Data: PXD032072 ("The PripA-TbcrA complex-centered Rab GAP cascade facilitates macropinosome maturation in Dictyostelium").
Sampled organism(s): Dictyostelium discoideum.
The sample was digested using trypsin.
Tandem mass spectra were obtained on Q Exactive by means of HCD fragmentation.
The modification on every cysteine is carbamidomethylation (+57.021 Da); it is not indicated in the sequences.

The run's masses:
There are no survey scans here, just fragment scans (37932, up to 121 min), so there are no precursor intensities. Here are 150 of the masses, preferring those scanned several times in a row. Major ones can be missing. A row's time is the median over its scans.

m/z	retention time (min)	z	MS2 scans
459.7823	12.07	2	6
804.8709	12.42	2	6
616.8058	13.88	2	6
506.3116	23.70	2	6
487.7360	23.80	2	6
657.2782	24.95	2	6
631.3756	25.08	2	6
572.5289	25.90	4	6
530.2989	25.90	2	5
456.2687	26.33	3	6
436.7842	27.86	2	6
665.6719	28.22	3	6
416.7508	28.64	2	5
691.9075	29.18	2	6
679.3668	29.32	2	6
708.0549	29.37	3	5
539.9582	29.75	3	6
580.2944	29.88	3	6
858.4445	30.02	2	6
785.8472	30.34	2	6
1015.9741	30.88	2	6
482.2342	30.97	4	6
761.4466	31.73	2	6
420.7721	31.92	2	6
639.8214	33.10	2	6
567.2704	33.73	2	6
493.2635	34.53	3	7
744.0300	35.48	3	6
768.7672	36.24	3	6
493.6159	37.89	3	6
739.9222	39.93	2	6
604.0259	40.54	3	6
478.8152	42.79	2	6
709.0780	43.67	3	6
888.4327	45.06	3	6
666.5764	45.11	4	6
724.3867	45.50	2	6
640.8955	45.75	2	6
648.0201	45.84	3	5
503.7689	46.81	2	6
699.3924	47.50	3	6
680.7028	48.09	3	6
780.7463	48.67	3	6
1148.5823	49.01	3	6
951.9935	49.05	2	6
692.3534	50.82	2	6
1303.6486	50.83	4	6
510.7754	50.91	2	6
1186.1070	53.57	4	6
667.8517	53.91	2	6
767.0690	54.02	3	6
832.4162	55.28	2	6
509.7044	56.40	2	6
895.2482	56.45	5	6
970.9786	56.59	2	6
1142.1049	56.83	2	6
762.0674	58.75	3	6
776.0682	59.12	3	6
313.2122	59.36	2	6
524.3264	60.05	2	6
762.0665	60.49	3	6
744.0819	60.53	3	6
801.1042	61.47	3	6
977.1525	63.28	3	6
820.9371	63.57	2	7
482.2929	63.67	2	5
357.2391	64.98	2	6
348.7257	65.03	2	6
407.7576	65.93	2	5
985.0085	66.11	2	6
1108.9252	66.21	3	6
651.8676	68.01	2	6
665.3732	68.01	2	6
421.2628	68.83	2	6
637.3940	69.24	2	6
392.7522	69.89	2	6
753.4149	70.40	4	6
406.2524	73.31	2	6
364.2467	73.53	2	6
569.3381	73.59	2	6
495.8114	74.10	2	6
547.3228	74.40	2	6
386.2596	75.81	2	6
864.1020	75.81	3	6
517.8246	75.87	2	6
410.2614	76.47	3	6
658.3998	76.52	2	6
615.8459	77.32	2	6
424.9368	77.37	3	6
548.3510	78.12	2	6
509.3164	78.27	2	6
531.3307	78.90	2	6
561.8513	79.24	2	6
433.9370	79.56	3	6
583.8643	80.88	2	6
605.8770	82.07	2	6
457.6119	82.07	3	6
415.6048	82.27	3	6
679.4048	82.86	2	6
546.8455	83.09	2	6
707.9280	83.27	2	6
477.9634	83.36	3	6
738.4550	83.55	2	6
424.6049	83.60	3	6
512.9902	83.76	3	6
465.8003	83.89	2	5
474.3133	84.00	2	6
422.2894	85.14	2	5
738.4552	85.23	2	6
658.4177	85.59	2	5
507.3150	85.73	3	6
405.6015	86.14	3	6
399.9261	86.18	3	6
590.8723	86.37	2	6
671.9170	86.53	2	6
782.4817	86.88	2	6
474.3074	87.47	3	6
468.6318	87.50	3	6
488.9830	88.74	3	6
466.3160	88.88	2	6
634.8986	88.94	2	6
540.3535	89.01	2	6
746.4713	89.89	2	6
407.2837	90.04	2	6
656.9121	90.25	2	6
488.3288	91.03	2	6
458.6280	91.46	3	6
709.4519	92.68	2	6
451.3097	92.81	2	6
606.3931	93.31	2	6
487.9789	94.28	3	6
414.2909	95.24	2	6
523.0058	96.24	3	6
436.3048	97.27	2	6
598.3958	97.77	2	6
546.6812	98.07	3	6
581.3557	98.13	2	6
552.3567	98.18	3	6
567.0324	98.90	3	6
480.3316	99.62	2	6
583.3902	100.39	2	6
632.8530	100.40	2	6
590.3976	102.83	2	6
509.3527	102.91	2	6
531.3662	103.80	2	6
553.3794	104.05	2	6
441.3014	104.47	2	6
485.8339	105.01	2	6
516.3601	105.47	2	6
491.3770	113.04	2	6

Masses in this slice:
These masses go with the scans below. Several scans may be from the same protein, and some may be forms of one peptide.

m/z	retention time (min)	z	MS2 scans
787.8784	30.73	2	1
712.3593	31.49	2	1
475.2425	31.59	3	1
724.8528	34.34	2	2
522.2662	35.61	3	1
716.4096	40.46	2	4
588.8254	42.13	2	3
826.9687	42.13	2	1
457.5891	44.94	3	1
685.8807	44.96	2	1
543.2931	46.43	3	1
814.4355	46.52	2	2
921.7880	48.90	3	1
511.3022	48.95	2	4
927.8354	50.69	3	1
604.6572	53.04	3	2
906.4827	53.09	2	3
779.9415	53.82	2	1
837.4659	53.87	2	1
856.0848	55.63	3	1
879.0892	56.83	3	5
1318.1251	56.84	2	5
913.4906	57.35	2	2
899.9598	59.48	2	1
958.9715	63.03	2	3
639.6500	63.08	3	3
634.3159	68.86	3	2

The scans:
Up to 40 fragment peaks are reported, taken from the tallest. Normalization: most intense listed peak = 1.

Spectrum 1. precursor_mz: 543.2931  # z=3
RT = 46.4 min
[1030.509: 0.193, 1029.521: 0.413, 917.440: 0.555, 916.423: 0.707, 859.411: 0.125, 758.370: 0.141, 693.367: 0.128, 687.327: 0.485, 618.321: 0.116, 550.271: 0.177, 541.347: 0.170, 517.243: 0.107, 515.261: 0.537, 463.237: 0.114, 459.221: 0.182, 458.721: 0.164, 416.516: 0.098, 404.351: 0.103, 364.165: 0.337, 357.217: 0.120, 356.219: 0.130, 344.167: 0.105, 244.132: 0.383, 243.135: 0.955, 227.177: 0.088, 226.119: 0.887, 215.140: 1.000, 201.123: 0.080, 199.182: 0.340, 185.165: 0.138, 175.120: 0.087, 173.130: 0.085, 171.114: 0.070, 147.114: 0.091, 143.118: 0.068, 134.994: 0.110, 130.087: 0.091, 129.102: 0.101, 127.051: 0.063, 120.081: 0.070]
Sequence: GSVLEILGTAHSVGCK
Certainty: 99%
Source protein: Large ribosomal subunit protein uL11 (rpl12, Q54J50)
Marked peaks: 127.051 is b(2)-H2O, 129.102 is y(1)-H2O, 130.087 is y(1)-NH3, 143.118 is int LG-CO, 147.114 is y(1), 171.114 is int LG, 199.182 is int IL-CO, 215.140 is int LE-CO, 226.119 is b(3)-H2O, 227.177 is int IL, 243.135 is int LE, 244.132 is b(3), 344.167 is y(6)^2, 356.219 is int LEI, 357.217 is b(4), 364.165 is y(3), 458.721 is y(9)^2, 459.221 is y(9)^2+i, 463.237 is y(4), 515.261 is y(10)^2, 550.271 is y(5), 687.327 is y(6), 758.370 is y(7), 859.411 is y(8), 916.423 is y(9), 1029.521 is y(10)

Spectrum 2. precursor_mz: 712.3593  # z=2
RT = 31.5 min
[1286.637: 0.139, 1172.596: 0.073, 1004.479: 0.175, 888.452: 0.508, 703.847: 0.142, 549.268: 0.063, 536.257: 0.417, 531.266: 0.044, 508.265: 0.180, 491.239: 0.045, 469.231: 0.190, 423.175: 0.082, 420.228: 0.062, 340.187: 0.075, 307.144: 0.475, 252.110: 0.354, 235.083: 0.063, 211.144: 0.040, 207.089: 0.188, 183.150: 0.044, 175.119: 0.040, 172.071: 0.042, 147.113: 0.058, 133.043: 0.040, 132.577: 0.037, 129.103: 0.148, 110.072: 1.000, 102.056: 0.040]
Sequence: HNGNIPLEEICK
Certainty: 99%
Source protein: Large ribosomal subunit protein uL11 (rpl12, Q54J50)
Marked peaks: 102.056 is immonium E, 110.072 is immonium H, 129.103 is y(1)-H2O, 133.043 is immonium C(cam), 147.113 is y(1), 172.071 is int NG, 183.150 is int IP-CO, 211.144 is int IP, 235.083 is b(2)-NH3, 252.110 is b(2), 307.144 is y(2), 340.187 is int PLE, 420.228 is y(3), 423.175 is b(4), 469.231 is int PLEE, 508.265 is a(5), 531.266 is y(4)-H2O, 536.257 is b(5), 549.268 is y(4), 703.847 is prec-NH3^2, 888.452 is y(7), 1004.479 is b(9), 1172.596 is y(10), 1286.637 is y(11)

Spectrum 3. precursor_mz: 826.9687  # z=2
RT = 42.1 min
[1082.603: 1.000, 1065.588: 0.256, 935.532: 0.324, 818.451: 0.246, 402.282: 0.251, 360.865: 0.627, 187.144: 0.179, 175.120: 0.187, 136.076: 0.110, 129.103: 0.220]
Sequence: TLNNKFASFIDKVR
Certainty: 90%
Source protein: Keratin, type II cytoskeletal 2 epidermal (KRT2, P35908, Homo sapiens) (or a close relative), a common contaminant
Marked peaks: 175.120 is y(1), 187.144 is a(2), 402.282 is y(3), 818.451 is prec-NH3^2, 935.532 is y(8), 1065.588 is y(9)-NH3, 1082.603 is y(9)

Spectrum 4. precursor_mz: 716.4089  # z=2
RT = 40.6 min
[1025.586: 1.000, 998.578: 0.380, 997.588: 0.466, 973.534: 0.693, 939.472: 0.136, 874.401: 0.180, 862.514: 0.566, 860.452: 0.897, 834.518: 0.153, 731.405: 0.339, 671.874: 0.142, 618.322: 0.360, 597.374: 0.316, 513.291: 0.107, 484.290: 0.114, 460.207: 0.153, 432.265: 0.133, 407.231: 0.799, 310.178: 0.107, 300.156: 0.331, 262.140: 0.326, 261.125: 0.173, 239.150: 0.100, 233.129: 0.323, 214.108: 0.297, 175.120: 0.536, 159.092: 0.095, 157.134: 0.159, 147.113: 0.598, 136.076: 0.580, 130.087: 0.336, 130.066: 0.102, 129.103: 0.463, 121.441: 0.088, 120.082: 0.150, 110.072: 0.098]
Sequence: VRVELPPAYPYK
Certainty: 99%
Source protein: UBC core domain-containing protein (DDB_G0280091, Q54VW9)
Marked peaks: 129.103 is y(1)-H2O, 130.087 is y(1)-NH3, 136.076 is immonium Y, 147.113 is y(1), 239.150 is b(2)-NH3, 310.178 is y(2), 407.231 is y(3), 484.290 is b(4), 513.291 is b(9)^2, 597.374 is b(5), 834.518 is a(8), 862.514 is b(8), 997.588 is a(9), 1025.586 is b(9)

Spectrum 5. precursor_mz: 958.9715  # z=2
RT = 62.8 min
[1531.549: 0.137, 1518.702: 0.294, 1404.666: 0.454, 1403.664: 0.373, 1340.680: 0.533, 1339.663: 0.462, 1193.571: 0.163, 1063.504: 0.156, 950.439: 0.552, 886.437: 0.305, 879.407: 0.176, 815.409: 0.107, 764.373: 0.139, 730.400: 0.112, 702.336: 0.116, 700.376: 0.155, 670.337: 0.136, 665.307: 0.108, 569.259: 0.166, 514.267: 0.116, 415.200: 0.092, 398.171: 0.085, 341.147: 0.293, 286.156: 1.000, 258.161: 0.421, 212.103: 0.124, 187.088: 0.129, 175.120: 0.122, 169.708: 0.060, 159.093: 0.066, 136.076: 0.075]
Sequence: VWIDPNEIADVAM(ox)ANSR
Certainty: 99%
Source protein: Large ribosomal subunit protein eL19 (rpl19, P14329)
Marked peaks: 159.093 is immonium W, 175.120 is y(1), 212.103 is int PN, 258.161 is a(2), 286.156 is b(2), 341.147 is int PNE, 415.200 is int WID, 514.267 is b(4), 665.307 is y(6), 670.337 is y(13)-CH4SO^2, 700.376 is y(7)-CH4SO, 702.336 is y(13)^2, 764.373 is y(7), 815.409 is y(8)-CH4SO, 879.407 is y(8), 886.437 is y(9)-CH4SO, 950.439 is y(9), 1339.663 is y(13)-CH4SO, 1403.664 is y(13), 1404.666 is y(13)+i, 1518.702 is y(14)

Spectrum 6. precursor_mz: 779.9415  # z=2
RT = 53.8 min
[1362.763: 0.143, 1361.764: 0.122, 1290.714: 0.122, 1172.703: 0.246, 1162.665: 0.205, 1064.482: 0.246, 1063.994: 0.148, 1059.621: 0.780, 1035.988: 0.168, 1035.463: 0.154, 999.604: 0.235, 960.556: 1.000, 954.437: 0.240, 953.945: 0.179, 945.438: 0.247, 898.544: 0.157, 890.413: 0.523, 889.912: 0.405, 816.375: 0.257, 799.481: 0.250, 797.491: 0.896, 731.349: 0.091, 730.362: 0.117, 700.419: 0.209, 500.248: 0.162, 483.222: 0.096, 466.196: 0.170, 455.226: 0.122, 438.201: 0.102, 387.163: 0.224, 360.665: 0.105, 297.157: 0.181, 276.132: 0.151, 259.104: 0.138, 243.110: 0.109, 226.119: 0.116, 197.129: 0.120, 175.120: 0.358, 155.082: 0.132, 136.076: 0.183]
Sequence: SGNQLVYPGEIIIR
Certainty: 90%
Source protein: Large ribosomal subunit protein bL27m (mrpl27, Q54XK0)
Marked peaks: 136.076 is immonium Y, 155.082 is int PG, 175.120 is y(1), 243.110 is int NQ, 259.104 is b(3), 387.163 is b(4), 483.222 is b(5)-NH3, 500.248 is b(5), 797.491 is y(7), 960.556 is y(8), 1059.621 is y(9), 1172.703 is y(10)

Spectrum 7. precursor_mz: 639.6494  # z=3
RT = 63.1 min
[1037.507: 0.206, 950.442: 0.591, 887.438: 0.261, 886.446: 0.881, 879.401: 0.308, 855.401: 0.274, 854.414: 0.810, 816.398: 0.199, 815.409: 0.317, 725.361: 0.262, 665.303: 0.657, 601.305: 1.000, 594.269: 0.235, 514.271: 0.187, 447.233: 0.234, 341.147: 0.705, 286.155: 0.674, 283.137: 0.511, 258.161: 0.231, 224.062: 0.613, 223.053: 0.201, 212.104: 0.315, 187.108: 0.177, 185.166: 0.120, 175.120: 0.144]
Same neutral mass as scan 5, at another charge and at about the same time. Shared peaks include scan 5's b(2), b(4), y(1), y(6), y(8) and y(9).
Sequence: VWIDPNEIADVAM(ox)ANSR
Certainty: 99%
Source protein: Large ribosomal subunit protein eL19 (rpl19, P14329)
Marked peaks: 175.120 is y(1), 212.104 is int PN, 258.161 is a(2), 286.155 is b(2), 341.147 is int PNE, 447.233 is y(4), 514.271 is b(4), 594.269 is y(5), 601.305 is y(6)-CH4SO, 665.303 is y(6), 725.361 is b(6), 815.409 is y(8)-CH4SO, 816.398 is y(15)^2, 854.414 is b(7), 879.401 is y(8), 886.446 is y(9)-CH4SO, 950.442 is y(9)

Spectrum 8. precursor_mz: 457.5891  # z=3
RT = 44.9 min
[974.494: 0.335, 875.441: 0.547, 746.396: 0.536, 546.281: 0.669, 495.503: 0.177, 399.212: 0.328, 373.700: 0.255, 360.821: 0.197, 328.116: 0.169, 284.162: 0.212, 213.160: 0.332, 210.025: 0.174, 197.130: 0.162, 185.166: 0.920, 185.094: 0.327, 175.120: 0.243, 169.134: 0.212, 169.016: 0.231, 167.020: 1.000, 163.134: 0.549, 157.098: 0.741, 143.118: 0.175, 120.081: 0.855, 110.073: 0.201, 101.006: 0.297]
Sequence: SPVIVESIFHSR
Certainty: 99%
Source protein: Cytochrome c oxidase subunit 5 (cxeA, P29505)
Marked peaks: 110.073 is immonium H, 120.081 is immonium F, 157.098 is a(2), 169.134 is int PV-CO, 175.120 is y(1), 185.094 is b(2), 185.166 is int VI-CO, 197.130 is int PV, 213.160 is int VI, 284.162 is b(3), 373.700 is y(6)^2, 399.212 is y(3), 546.281 is y(4), 746.396 is y(6), 875.441 is y(7)

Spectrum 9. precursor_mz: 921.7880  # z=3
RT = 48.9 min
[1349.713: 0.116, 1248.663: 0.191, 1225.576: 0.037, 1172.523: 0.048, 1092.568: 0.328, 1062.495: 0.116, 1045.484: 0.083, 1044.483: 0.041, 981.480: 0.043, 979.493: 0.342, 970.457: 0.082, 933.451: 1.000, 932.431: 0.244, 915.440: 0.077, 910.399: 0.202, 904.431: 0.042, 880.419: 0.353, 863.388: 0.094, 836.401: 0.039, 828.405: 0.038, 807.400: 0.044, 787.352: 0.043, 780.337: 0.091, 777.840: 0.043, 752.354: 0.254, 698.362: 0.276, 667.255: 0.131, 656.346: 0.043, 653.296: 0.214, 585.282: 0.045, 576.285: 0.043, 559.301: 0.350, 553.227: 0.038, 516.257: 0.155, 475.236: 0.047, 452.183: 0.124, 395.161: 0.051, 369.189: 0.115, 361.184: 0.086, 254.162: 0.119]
Sequence: KNQTFSTYSDNQTGVLVQVYEGER
Certainty: 90%
Source protein: Heat shock cognate 70 kDa protein 2 (hspE-1, Q557E0)
Marked peaks: 361.184 is y(3), 653.296 is y(5), 752.354 is y(6), 777.840 is b(14)-H2O^2, 807.400 is b(7), 863.388 is y(7)-NH3, 880.419 is y(7), 933.451 is b(17)-H2O^2, 970.457 is b(8), 979.493 is y(8), 1092.568 is y(9), 1172.523 is b(10), 1248.663 is y(11), 1349.713 is y(12)

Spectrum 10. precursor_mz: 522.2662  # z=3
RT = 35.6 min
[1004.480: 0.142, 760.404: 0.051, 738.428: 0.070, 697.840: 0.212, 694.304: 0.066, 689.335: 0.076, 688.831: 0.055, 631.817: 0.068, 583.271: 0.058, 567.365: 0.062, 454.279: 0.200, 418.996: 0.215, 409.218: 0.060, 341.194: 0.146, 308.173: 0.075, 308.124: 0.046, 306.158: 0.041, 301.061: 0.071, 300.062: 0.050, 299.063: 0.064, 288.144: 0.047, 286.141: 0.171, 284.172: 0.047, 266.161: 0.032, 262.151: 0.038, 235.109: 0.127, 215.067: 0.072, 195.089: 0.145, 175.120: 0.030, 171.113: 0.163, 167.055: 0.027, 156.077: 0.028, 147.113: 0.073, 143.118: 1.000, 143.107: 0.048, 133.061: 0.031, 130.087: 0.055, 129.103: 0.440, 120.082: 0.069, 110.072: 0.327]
Sequence: no peptide assigned

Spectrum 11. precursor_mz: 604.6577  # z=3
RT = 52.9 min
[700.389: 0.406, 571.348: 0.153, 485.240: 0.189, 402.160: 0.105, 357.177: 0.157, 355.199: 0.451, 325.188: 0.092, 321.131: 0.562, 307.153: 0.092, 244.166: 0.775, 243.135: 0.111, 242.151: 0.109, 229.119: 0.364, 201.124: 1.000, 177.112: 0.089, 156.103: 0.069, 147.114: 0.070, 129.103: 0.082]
Sequence: DIQAGIQSGEIEVVEPK
Certainty: 90%
Source protein: Large ribosomal subunit protein uL11 (rpl12, Q54J50)
Marked peaks: 129.103 is y(1)-H2O, 147.114 is y(1), 201.124 is a(2), 229.119 is b(2), 242.151 is int IQ, 243.135 is int EI, 244.166 is y(2), 355.199 is y(3)-H2O, 357.177 is b(3), 485.240 is b(5), 571.348 is y(5), 700.389 is y(6)

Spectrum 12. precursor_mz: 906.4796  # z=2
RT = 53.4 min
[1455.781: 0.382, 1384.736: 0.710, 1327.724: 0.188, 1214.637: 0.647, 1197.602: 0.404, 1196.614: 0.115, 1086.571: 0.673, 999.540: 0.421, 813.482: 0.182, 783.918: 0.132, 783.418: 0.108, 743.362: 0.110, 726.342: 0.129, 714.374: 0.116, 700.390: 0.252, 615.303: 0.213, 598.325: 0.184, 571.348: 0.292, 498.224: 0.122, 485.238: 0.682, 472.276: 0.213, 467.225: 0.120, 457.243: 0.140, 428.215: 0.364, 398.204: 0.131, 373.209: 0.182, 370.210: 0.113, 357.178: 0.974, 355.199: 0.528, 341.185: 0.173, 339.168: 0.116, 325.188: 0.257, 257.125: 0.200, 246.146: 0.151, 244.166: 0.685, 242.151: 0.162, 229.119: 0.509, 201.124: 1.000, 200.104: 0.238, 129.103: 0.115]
The same neutral mass as scan 11, in a different charge state and at about the same time. Shared peaks include that scan's b(2), b(3), b(5), y(2), y(5) and y(6).
Sequence: DIQAGIQSGEIEVVEPK
Certainty: 99%
Source protein: Large ribosomal subunit protein uL11 (rpl12, Q54J50)
Marked peaks: 129.103 is y(1)-H2O, 200.104 is int QA, 201.124 is a(2), 229.119 is b(2), 242.151 is int IQ, 244.166 is y(2), 257.125 is int QAG, 339.168 is b(3)-H2O, 355.199 is y(3)-H2O, 357.178 is b(3), 370.210 is int IQAG, 373.209 is y(3), 428.215 is b(4), 457.243 is a(5), 467.225 is b(5)-H2O, 472.276 is y(4), 485.238 is b(5), 571.348 is y(5), 598.325 is b(6), 700.390 is y(6), 783.418 is y(15)-H2O^2, 783.918 is y(15)-H2O^2+i, 813.482 is y(7), 999.540 is y(9), 1086.571 is y(10), 1196.614 is y(11)-H2O, 1197.602 is y(11)-NH3, 1214.637 is y(11), 1327.724 is y(12), 1384.736 is y(13), 1455.781 is y(14)

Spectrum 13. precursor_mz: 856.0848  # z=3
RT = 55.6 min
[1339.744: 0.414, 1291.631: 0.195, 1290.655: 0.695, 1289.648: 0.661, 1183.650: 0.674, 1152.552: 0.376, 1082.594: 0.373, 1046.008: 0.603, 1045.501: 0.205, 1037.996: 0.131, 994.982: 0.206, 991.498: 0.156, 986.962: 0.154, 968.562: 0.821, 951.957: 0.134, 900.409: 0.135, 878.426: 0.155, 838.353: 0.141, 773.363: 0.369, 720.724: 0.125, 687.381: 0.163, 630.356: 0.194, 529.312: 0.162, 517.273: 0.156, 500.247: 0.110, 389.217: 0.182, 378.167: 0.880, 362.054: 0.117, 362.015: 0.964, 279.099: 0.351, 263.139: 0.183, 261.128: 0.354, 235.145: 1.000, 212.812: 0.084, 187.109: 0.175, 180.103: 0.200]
Sequence: VYDVTSFVNDHPGGGDYLIQNAGK
Certainty: 90%
Source protein: Cytochrome b5 B (cyb5B, Q86L22)
Marked peaks: 187.109 is y(2)-NH3, 235.145 is a(2), 263.139 is b(2), 378.167 is b(3), 389.217 is y(4), 500.247 is y(5)-NH3, 517.273 is y(5), 630.356 is y(6), 773.363 is b(15)^2, 994.982 is y(19)^2, 1045.501 is y(20)^2, 1152.552 is y(22)^2, 1289.648 is y(13), 1290.655 is y(13)+i
Apparently also in the isolation window: LM(ox)IGVTNPLASAPGSIR (2+), giving 261.128 is b(2), 529.312 is y(5), 687.381 is y(7), 1082.594 is y(11), 1183.650 is y(12), 1339.744 is y(14)

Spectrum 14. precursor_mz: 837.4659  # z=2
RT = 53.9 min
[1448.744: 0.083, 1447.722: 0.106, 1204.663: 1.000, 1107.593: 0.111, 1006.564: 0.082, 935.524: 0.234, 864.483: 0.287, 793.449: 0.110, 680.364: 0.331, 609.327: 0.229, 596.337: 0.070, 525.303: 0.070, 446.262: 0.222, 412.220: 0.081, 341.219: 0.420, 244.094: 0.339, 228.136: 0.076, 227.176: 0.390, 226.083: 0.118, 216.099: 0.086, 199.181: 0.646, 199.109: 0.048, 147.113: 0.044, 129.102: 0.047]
Sequence: IINEPTAAAIAYGLEK
Certainty: 99%
Source protein: Heat shock cognate 70 kDa protein 2 (hspE-1, Q557E0) (or a close relative)
Marked peaks: 129.102 is y(1)-H2O, 147.113 is y(1), 199.109 is int PT, 199.181 is a(2), 216.099 is int NE-CO, 226.083 is int NE-H2O, 227.176 is b(2), 228.136 is int IN, 244.094 is int NE, 341.219 is b(3), 412.220 is int PTAAA, 446.262 is y(4), 525.303 is int PTAAAI, 609.327 is y(5), 680.364 is y(6), 793.449 is y(7), 864.483 is y(8), 935.524 is y(9), 1006.564 is y(10), 1204.663 is y(12)

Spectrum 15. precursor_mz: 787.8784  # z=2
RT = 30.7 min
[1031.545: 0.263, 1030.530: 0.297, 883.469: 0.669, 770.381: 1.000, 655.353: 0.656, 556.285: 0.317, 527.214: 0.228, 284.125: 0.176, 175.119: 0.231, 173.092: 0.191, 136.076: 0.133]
Sequence: EATNEFLDVGHSQK
Certainty: 90%
Source protein: Cytochrome b5 B (cyb5B, Q86L22)
Marked peaks: 173.092 is a(2), 284.125 is b(3)-H2O, 527.214 is b(5)-H2O, 556.285 is y(5), 655.353 is y(6), 770.381 is y(7), 883.469 is y(8), 1030.530 is y(9)

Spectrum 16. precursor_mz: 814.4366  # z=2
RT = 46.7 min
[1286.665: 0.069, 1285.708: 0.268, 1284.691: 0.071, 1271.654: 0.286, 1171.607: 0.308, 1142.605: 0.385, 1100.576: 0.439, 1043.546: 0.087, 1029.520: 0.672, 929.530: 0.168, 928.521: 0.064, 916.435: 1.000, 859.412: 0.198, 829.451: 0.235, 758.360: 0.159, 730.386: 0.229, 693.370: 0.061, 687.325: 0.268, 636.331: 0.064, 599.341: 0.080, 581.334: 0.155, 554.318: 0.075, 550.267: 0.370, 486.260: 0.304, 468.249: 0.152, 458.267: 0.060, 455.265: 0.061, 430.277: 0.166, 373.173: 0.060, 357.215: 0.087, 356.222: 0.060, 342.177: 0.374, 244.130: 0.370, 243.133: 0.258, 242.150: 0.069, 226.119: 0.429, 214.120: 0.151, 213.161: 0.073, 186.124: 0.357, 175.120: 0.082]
Same neutral mass as scan 1, at another charge and at about the same time. Recurring here: that scan's b(3), b(4), y(5), y(6), y(7), y(8), y(9) and y(10).
Sequence: GSVLEILGTAHSVGCK
Certainty: 99%
Source protein: Large ribosomal subunit protein uL11 (rpl12, Q54J50)
Marked peaks: 213.161 is int VL, 226.119 is b(3)-H2O, 243.133 is int LE, 244.130 is b(3), 356.222 is int LEI, 357.215 is b(4), 468.249 is b(5)-H2O, 486.260 is b(5), 550.267 is y(5), 581.334 is b(6)-H2O, 599.341 is b(6), 636.331 is y(12)^2, 687.325 is y(6), 758.360 is y(7), 859.412 is y(8), 916.435 is y(9), 1029.520 is y(10), 1142.605 is y(11), 1271.654 is y(12)

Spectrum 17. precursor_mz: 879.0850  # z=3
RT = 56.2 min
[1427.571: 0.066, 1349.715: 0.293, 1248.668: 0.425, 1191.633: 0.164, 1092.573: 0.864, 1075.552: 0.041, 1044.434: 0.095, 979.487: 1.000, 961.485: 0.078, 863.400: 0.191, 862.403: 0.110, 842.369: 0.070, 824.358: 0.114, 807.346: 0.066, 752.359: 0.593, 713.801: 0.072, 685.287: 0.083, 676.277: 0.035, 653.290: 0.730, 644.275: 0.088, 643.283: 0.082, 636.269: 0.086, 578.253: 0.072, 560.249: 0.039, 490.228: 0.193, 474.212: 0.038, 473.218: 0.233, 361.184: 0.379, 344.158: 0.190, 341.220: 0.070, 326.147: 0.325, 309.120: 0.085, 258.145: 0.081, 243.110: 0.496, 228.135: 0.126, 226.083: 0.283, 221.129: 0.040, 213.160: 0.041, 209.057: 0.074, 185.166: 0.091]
Relative to scan 9, this peptide measures about 128.11 Da lighter. Recurring here: scan 9's y(3), y(5), y(6), y(8), y(9), y(11) and y(12). Moved by the same mass: that scan's b(10) to 1044.434 (b(9) here).
Sequence: NQTFSTYSDNQTGVLVQVYEGER
Certainty: 99%
Source protein: Heat shock cognate 70 kDa protein 2 (hspE-1, Q557E0)
Marked peaks: 185.166 is int VL-CO, 213.160 is int VL, 226.083 is b(2)-NH3, 228.135 is int VQ, 243.110 is b(2), 258.145 is int TGV, 326.147 is b(3)-H2O, 341.220 is int LVQ, 344.158 is b(3), 361.184 is y(3), 473.218 is b(4)-H2O, 490.228 is y(4), 560.249 is b(5)-H2O, 578.253 is b(5), 636.269 is y(5)-NH3, 653.290 is y(5), 752.359 is y(6), 824.358 is b(7)-H2O, 842.369 is b(7), 862.403 is y(7)-H2O, 863.400 is y(7)-NH3, 961.485 is y(8)-H2O, 979.487 is y(8), 1044.434 is b(9), 1075.552 is y(9)-NH3, 1092.573 is y(9), 1191.633 is y(10), 1248.668 is y(11), 1349.715 is y(12), 1427.571 is b(13)-NH3

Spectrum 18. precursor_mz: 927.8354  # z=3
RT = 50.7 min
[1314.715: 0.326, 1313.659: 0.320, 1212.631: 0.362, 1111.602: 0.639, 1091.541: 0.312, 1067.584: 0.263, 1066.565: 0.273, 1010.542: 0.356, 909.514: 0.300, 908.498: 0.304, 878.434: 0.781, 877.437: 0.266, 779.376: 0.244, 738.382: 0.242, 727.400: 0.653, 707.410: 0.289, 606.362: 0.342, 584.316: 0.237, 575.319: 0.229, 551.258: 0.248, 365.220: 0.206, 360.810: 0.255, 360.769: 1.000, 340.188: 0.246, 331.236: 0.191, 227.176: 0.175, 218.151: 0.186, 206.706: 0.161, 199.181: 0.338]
Sequence: IINKEEPIETVTTTTTTTTTAAVAFK
Certainty: 90%
Source protein: Uncharacterized protein (DDB_G0294587, Q1ZXP2)
Marked peaks: 199.181 is a(2), 227.176 is b(2), 340.188 is int EPI, 365.220 is y(3), 575.319 is b(10)-H2O^2, 584.316 is b(10)^2, 606.362 is y(6), 707.410 is y(7), 727.400 is b(6), 909.514 is y(9), 1010.542 is y(10), 1066.565 is b(9), 1111.602 is y(11), 1212.631 is y(12)

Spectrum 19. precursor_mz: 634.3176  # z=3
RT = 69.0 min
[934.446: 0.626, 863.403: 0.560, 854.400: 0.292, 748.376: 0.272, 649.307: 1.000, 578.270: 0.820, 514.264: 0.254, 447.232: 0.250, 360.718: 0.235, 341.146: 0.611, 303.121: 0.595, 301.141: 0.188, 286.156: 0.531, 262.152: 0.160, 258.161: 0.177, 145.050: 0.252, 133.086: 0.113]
Compared with scan 7, this peptide measures about 16.00 Da lighter. Recurring here: scan 7's b(2), b(4), b(7) and y(4). Shifted by that mass: scan 7's y(5) to 578.270, y(6) to 649.307, y(8) to 863.403, y(9) to 934.446.
Sequence: VWIDPNEIADVAMANSR
Certainty: 99%
Source protein: Large ribosomal subunit protein eL19 (rpl19, P14329)
Marked peaks: 258.161 is a(2), 262.152 is y(2), 286.156 is b(2), 341.146 is int PNE, 447.232 is y(4), 514.264 is b(4), 578.270 is y(5), 649.307 is y(6), 748.376 is y(7), 854.400 is b(7), 863.403 is y(8), 934.446 is y(9)

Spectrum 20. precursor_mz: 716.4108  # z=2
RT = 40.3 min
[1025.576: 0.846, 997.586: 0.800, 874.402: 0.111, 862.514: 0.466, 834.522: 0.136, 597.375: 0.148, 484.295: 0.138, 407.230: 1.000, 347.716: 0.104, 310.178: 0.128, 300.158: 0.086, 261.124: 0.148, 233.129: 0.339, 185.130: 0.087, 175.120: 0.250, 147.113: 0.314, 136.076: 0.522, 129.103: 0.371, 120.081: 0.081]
Same precursor as scan 4 and at about the same time. Shared peaks include scan 4's b(4), b(5), b(8), b(9), y(1), y(2) and y(3).
Sequence: VRVELPPAYPYK
Certainty: 99%
Source protein: UBC core domain-containing protein (DDB_G0280091, Q54VW9)
Marked peaks: 129.103 is y(1)-H2O, 136.076 is immonium Y, 147.113 is y(1), 233.129 is int YP-CO, 261.124 is int YP, 310.178 is y(2), 347.716 is b(6)^2, 407.230 is y(3), 484.295 is b(4), 597.375 is b(5), 834.522 is a(8), 862.514 is b(8), 997.586 is a(9), 1025.576 is b(9)

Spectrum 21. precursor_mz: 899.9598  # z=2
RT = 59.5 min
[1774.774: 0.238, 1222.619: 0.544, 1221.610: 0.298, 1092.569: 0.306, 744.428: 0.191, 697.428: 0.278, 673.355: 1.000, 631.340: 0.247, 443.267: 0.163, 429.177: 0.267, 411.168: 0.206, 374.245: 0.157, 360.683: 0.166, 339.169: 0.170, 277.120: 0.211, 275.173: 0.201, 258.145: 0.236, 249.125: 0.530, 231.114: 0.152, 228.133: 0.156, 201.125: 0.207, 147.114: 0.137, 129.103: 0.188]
Sequence: EFTSLENSFIEQVQK
Certainty: 90%
Source protein: DNA-directed RNA polymerase II subunit rpb11 (polr2j, Q86JJ5)
Marked peaks: 129.103 is y(1)-H2O, 147.114 is y(1), 201.125 is int SL, 228.133 is int QV, 249.125 is a(2), 258.145 is y(2)-NH3, 275.173 is y(2), 277.120 is b(2), 374.245 is y(3), 631.340 is y(5), 744.428 is y(6), 1092.569 is y(9), 1221.610 is y(10)

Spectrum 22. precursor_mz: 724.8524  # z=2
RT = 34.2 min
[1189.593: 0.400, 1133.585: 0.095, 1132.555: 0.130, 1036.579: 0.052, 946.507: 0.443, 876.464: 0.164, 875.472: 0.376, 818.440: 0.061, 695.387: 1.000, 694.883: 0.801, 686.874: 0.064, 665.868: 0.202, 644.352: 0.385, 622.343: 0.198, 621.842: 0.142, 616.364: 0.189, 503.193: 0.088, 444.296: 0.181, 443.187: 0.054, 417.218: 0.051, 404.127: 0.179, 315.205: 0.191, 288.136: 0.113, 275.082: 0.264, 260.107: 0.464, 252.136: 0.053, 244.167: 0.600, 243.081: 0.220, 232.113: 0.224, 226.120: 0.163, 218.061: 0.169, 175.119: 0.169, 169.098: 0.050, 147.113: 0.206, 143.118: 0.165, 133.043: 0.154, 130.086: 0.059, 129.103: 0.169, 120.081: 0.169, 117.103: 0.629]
Sequence: VCGGEAGAMSTLAPK
Certainty: 99%
Source protein: Large ribosomal subunit protein uL11 (rpl12, Q54J50)
Marked peaks: 129.103 is y(1)-H2O, 130.086 is y(1)-NH3, 133.043 is immonium C(cam), 147.113 is y(1), 232.113 is a(2), 244.167 is y(2), 260.107 is b(2), 275.082 is int CGG, 315.205 is y(3), 404.127 is int CGGE, 503.193 is b(5), 616.364 is y(6), 818.440 is y(8), 875.472 is y(9), 946.507 is y(10), 1189.593 is y(13)

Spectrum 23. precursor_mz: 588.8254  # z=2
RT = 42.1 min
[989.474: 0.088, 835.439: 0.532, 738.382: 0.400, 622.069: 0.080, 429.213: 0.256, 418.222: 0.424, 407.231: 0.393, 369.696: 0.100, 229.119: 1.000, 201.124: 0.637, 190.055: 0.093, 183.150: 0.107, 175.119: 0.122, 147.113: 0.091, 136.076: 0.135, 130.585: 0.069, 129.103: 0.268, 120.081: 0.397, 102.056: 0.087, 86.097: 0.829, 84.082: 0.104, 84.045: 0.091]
Compared with scan 4, this peptide measures about 255.17 Da lighter. Recurring here: that scan's y(1) and y(3). Moved by the same mass: scan 4's b(4) to 229.119 (b(2) here).
Sequence: VELPPAYPYK
Certainty: 85%
Source protein: UBC core domain-containing protein (DDB_G0280091, Q54VW9)
Marked peaks: 84.045 is immonium E-H2O, 84.082 is immonium K-NH3, 86.097 is immonium L/I, 102.056 is immonium E, 129.103 is y(1)-H2O, 136.076 is immonium Y, 147.113 is y(1), 201.124 is a(2), 229.119 is b(2), 369.696 is y(6)^2, 407.231 is y(3), 418.222 is y(7)^2, 429.213 is int PPAY, 738.382 is y(6), 835.439 is y(7)

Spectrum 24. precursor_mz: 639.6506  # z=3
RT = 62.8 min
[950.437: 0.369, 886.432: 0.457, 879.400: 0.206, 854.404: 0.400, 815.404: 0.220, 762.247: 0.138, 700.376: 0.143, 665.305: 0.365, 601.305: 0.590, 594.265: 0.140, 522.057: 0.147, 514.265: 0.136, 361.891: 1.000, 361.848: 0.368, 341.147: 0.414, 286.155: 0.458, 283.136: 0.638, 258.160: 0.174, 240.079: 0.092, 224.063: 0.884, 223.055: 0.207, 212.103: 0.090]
The same neutral mass as scan 5, at another charge and at about the same time. Shared peaks include scan 5's b(2), b(4), y(6), y(8) and y(9).
Sequence: VWIDPNEIADVAM(ox)ANSR
Certainty: 90%
Source protein: Large ribosomal subunit protein eL19 (rpl19, P14329)
Marked peaks: 258.160 is a(2), 286.155 is b(2), 341.147 is int PNE, 514.265 is b(4), 594.265 is y(5), 601.305 is y(6)-CH4SO, 665.305 is y(6), 700.376 is y(7)-CH4SO, 815.404 is y(8)-CH4SO, 854.404 is b(7), 879.400 is y(8), 886.432 is y(9)-CH4SO, 950.437 is y(9)

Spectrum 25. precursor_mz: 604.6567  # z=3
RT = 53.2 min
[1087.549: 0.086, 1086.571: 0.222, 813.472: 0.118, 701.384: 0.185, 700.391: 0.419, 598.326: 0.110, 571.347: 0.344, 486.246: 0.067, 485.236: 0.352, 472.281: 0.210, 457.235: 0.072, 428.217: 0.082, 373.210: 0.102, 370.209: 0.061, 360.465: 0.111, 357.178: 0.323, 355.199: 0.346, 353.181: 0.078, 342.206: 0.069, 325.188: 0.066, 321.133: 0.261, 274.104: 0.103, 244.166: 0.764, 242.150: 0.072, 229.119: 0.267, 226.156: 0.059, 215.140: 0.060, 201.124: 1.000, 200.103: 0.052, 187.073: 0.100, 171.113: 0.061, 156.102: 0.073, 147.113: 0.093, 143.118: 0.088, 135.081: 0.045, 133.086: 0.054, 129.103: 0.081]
The same precursor as scan 11 and at about the same time. The peaks in common include scan 11's b(2), b(3), b(5), y(1), y(2), y(5) and y(6).
Sequence: DIQAGIQSGEIEVVEPK
Certainty: 99%
Source protein: Large ribosomal subunit protein uL11 (rpl12, Q54J50)
Marked peaks: 129.103 is y(1)-H2O, 143.118 is int GI-CO, 147.113 is y(1), 171.113 is int GI, 187.073 is int GE, 200.103 is int QA, 201.124 is a(2), 226.156 is y(2)-H2O, 229.119 is b(2), 242.150 is int IQ, 244.166 is y(2), 274.104 is int SGE, 342.206 is int IEV, 355.199 is y(3)-H2O, 357.178 is b(3), 370.209 is int IQAG, 373.210 is y(3), 428.217 is b(4), 472.281 is y(4), 485.236 is b(5), 571.347 is y(5), 598.326 is b(6), 700.391 is y(6), 813.472 is y(7), 1086.571 is y(10)

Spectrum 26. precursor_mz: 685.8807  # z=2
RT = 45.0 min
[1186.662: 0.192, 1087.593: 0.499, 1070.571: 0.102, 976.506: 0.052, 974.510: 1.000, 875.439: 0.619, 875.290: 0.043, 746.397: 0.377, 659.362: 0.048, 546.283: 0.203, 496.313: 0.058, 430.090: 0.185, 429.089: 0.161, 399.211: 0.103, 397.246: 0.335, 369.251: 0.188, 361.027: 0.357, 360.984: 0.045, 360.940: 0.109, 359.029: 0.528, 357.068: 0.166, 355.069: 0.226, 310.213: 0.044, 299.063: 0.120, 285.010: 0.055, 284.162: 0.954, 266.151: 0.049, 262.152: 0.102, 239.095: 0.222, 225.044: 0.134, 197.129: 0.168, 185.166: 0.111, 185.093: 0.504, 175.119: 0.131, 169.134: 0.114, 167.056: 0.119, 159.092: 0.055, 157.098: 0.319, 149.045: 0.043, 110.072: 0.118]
The same neutral mass as scan 8, at another charge and at about the same time. Recurring here: scan 8's b(2), b(3), y(1), y(3), y(4), y(6) and y(7).
Sequence: SPVIVESIFHSR
Certainty: 99%
Source protein: Cytochrome c oxidase subunit 5 (cxeA, P29505)
Marked peaks: 110.072 is immonium H, 157.098 is a(2), 169.134 is int PV-CO, 175.119 is y(1), 185.093 is b(2), 197.129 is int PV, 262.152 is y(2), 266.151 is b(3)-H2O, 284.162 is b(3), 310.213 is int PVI, 369.251 is a(4), 397.246 is b(4), 399.211 is y(3), 496.313 is b(5), 546.283 is y(4), 659.362 is y(5), 746.397 is y(6), 875.439 is y(7), 974.510 is y(8), 1070.571 is y(9)-NH3, 1087.593 is y(9), 1186.662 is y(10)

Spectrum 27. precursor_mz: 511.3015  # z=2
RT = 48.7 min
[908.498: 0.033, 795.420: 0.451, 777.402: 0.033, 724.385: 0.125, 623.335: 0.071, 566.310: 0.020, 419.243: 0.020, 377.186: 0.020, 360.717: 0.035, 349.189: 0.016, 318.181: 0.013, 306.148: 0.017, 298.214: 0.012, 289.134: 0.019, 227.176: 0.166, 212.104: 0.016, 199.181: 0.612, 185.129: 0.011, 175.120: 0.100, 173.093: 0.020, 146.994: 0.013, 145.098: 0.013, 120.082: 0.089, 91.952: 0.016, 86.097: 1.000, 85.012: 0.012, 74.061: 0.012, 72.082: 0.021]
Sequence: LIATGFIMR
Certainty: 99%
Source protein: Large ribosomal subunit protein eL19 (rpl19, P14329)
Marked peaks: 74.061 is immonium T, 86.097 is immonium L/I, 120.082 is immonium F, 145.098 is int AT-CO, 173.093 is int AT, 175.120 is y(1), 185.129 is int IA, 199.181 is a(2), 227.176 is b(2), 289.134 is y(2)-NH3, 298.214 is b(3), 306.148 is int TGF, 318.181 is int GFI, 419.243 is y(3), 566.310 is y(4), 623.335 is y(5), 724.385 is y(6), 777.402 is y(7)-H2O, 795.420 is y(7), 908.498 is y(8)

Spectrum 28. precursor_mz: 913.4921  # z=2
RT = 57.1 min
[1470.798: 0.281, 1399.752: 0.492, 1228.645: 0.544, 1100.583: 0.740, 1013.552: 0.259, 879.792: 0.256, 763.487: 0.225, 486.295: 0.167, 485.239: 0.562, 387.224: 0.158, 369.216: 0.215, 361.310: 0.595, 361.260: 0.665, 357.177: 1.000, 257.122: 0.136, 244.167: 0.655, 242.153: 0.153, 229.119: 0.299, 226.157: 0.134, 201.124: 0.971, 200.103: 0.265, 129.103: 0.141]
Relative to scan 11, the neutral mass is about 14.02 Da heavier. The peaks in common include scan 11's b(2), b(3), b(5) and y(2).
Sequence: DIQAGIQSGEIEVVE(me)PK
Certainty: 90%
Source protein: Large ribosomal subunit protein uL11 (rpl12, Q54J50)
Marked peaks: 129.103 is y(1)-H2O, 200.103 is int QA, 201.124 is a(2), 226.157 is y(2)-H2O, 229.119 is b(2), 244.167 is y(2), 357.177 is b(3), 369.216 is y(3)-H2O, 387.224 is y(3), 485.239 is b(5), 486.295 is y(4), 1013.552 is y(9), 1100.583 is y(10), 1228.645 is y(11)

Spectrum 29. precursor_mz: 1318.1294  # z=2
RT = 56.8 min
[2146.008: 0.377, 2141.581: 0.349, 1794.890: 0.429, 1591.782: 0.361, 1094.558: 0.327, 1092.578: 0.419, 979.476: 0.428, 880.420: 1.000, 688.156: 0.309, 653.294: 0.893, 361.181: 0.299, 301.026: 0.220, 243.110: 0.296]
The same neutral mass as scan 17, in a different charge state. The peaks in common include that scan's b(2), y(3), y(5), y(8) and y(9).
Sequence: NQTFSTYSDNQTGVLVQVYEGER
Certainty: 90%
Source protein: Heat shock cognate 70 kDa protein 2 (hspE-1, Q557E0)
Marked peaks: 243.110 is b(2), 361.181 is y(3), 653.294 is y(5), 880.420 is y(7), 979.476 is y(8), 1092.578 is y(9), 1591.782 is y(14), 2146.008 is b(19)

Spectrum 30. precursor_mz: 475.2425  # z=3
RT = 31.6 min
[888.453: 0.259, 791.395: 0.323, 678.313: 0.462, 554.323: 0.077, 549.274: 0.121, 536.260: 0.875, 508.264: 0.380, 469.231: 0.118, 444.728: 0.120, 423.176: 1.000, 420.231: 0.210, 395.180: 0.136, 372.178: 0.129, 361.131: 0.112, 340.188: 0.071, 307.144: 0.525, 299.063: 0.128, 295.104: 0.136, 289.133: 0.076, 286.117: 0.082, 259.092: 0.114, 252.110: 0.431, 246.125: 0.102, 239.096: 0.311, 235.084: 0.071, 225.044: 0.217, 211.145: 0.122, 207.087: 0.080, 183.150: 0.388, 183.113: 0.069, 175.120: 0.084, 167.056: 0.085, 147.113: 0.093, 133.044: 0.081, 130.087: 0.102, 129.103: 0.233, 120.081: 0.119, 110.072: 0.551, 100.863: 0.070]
The same neutral mass as scan 2, in a different charge state and at about the same time. The peaks in common include that scan's b(2), b(4), b(5), y(1), y(2), y(3), y(4) and y(7).
Sequence: HNGNIPLEEICK
Certainty: 99%
Source protein: Large ribosomal subunit protein uL11 (rpl12, Q54J50)
Marked peaks: 110.072 is immonium H, 129.103 is y(1)-H2O, 130.087 is y(1)-NH3, 133.044 is immonium C(cam), 147.113 is y(1), 183.150 is int IP-CO, 211.145 is int IP, 235.084 is b(2)-NH3, 252.110 is b(2), 259.092 is int EE, 286.117 is int NGN, 289.133 is y(2)-H2O, 307.144 is y(2), 340.188 is int PLE, 372.178 is int LEE, 395.180 is a(4), 420.231 is y(3), 423.176 is b(4), 444.728 is y(7)^2, 469.231 is prec-H2O^3, 508.264 is a(5), 536.260 is b(5), 549.274 is y(4), 678.313 is y(5), 791.395 is y(6), 888.453 is y(7)

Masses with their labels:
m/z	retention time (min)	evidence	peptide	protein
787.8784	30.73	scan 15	EATNEFLDVGHSQK	cyb5B
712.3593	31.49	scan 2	HNGNIPLEEICK	rpl12
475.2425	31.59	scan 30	HNGNIPLEEICK	rpl12
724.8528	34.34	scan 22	VCGGEAGAMSTLAPK	rpl12
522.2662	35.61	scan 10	unassigned	-
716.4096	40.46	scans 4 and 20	VRVELPPAYPYK	UBC core domain-containing protein (Q54VW9)
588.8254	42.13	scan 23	VELPPAYPYK	UBC core domain-containing protein (Q54VW9)
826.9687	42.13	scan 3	TLNNKFASFIDKVR	KRT2 of Homo sapiens (or a close relative), a contaminant
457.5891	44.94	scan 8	SPVIVESIFHSR	cxeA
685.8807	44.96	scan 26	SPVIVESIFHSR	cxeA
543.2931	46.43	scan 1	GSVLEILGTAHSVGCK	rpl12
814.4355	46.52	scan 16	GSVLEILGTAHSVGCK	rpl12
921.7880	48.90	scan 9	KNQTFSTYSDNQTGVLVQVYEGER	hspE-1
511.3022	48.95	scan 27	LIATGFIMR	rpl19
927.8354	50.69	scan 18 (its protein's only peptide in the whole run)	IINKEEPIETVTTTTTTTTTAAVAFK	Uncharacterized protein (Q1ZXP2) (rests on one peptide)
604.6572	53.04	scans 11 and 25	DIQAGIQSGEIEVVEPK	rpl12
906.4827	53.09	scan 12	DIQAGIQSGEIEVVEPK	rpl12
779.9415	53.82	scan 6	SGNQLVYPGEIIIR	mrpl27
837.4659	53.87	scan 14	IINEPTAAAIAYGLEK	hspE-1 (or a close relative)
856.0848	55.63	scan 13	VYDVTSFVNDHPGGGDYLIQNAGK	cyb5B
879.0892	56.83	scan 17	NQTFSTYSDNQTGVLVQVYEGER	hspE-1
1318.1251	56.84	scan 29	NQTFSTYSDNQTGVLVQVYEGER	hspE-1
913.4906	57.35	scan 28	DIQAGIQSGEIEVVE(me)PK	rpl12
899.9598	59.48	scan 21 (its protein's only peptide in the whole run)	EFTSLENSFIEQVQK	polr2j (rests on one peptide)
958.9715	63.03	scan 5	VWIDPNEIADVAM(ox)ANSR	rpl19
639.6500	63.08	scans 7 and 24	VWIDPNEIADVAM(ox)ANSR	rpl19
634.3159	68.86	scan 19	VWIDPNEIADVAMANSR	rpl19

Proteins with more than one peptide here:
- Scans 1, 2, 11, 12, 16, 22, 25, 28 and 30: 4 peptides of Large ribosomal subunit protein uL11 (rpl12, Q54J50). These scans cover residues 17-31, 100-111, 127-142 and 150-166 of its 166 residues.
- Scans 4, 20 and 23: 2 peptides of UBC core domain-containing protein (DDB_G0280091, Q54VW9). These scans cover residues 51-62 of its 185 residues.
- Scans 5, 7, 19, 24 and 27: 2 peptides of Large ribosomal subunit protein eL19 (rpl19, P14329). These scans cover residues 22-38 and 44-52 of its 186 residues.
- Scans 9, 14, 17 and 29: 3 peptides of Heat shock cognate 70 kDa protein 2 (hspE-1, Q557E0). These scans cover residues 171-186 and 423-446 of its 632 residues. 1 of the peptides could also come from a close relative.
- Scans 13 and 15: 2 peptides of Cytochrome b5 B (cyb5B, Q86L22). These scans cover residues 29-66 of its 149 residues.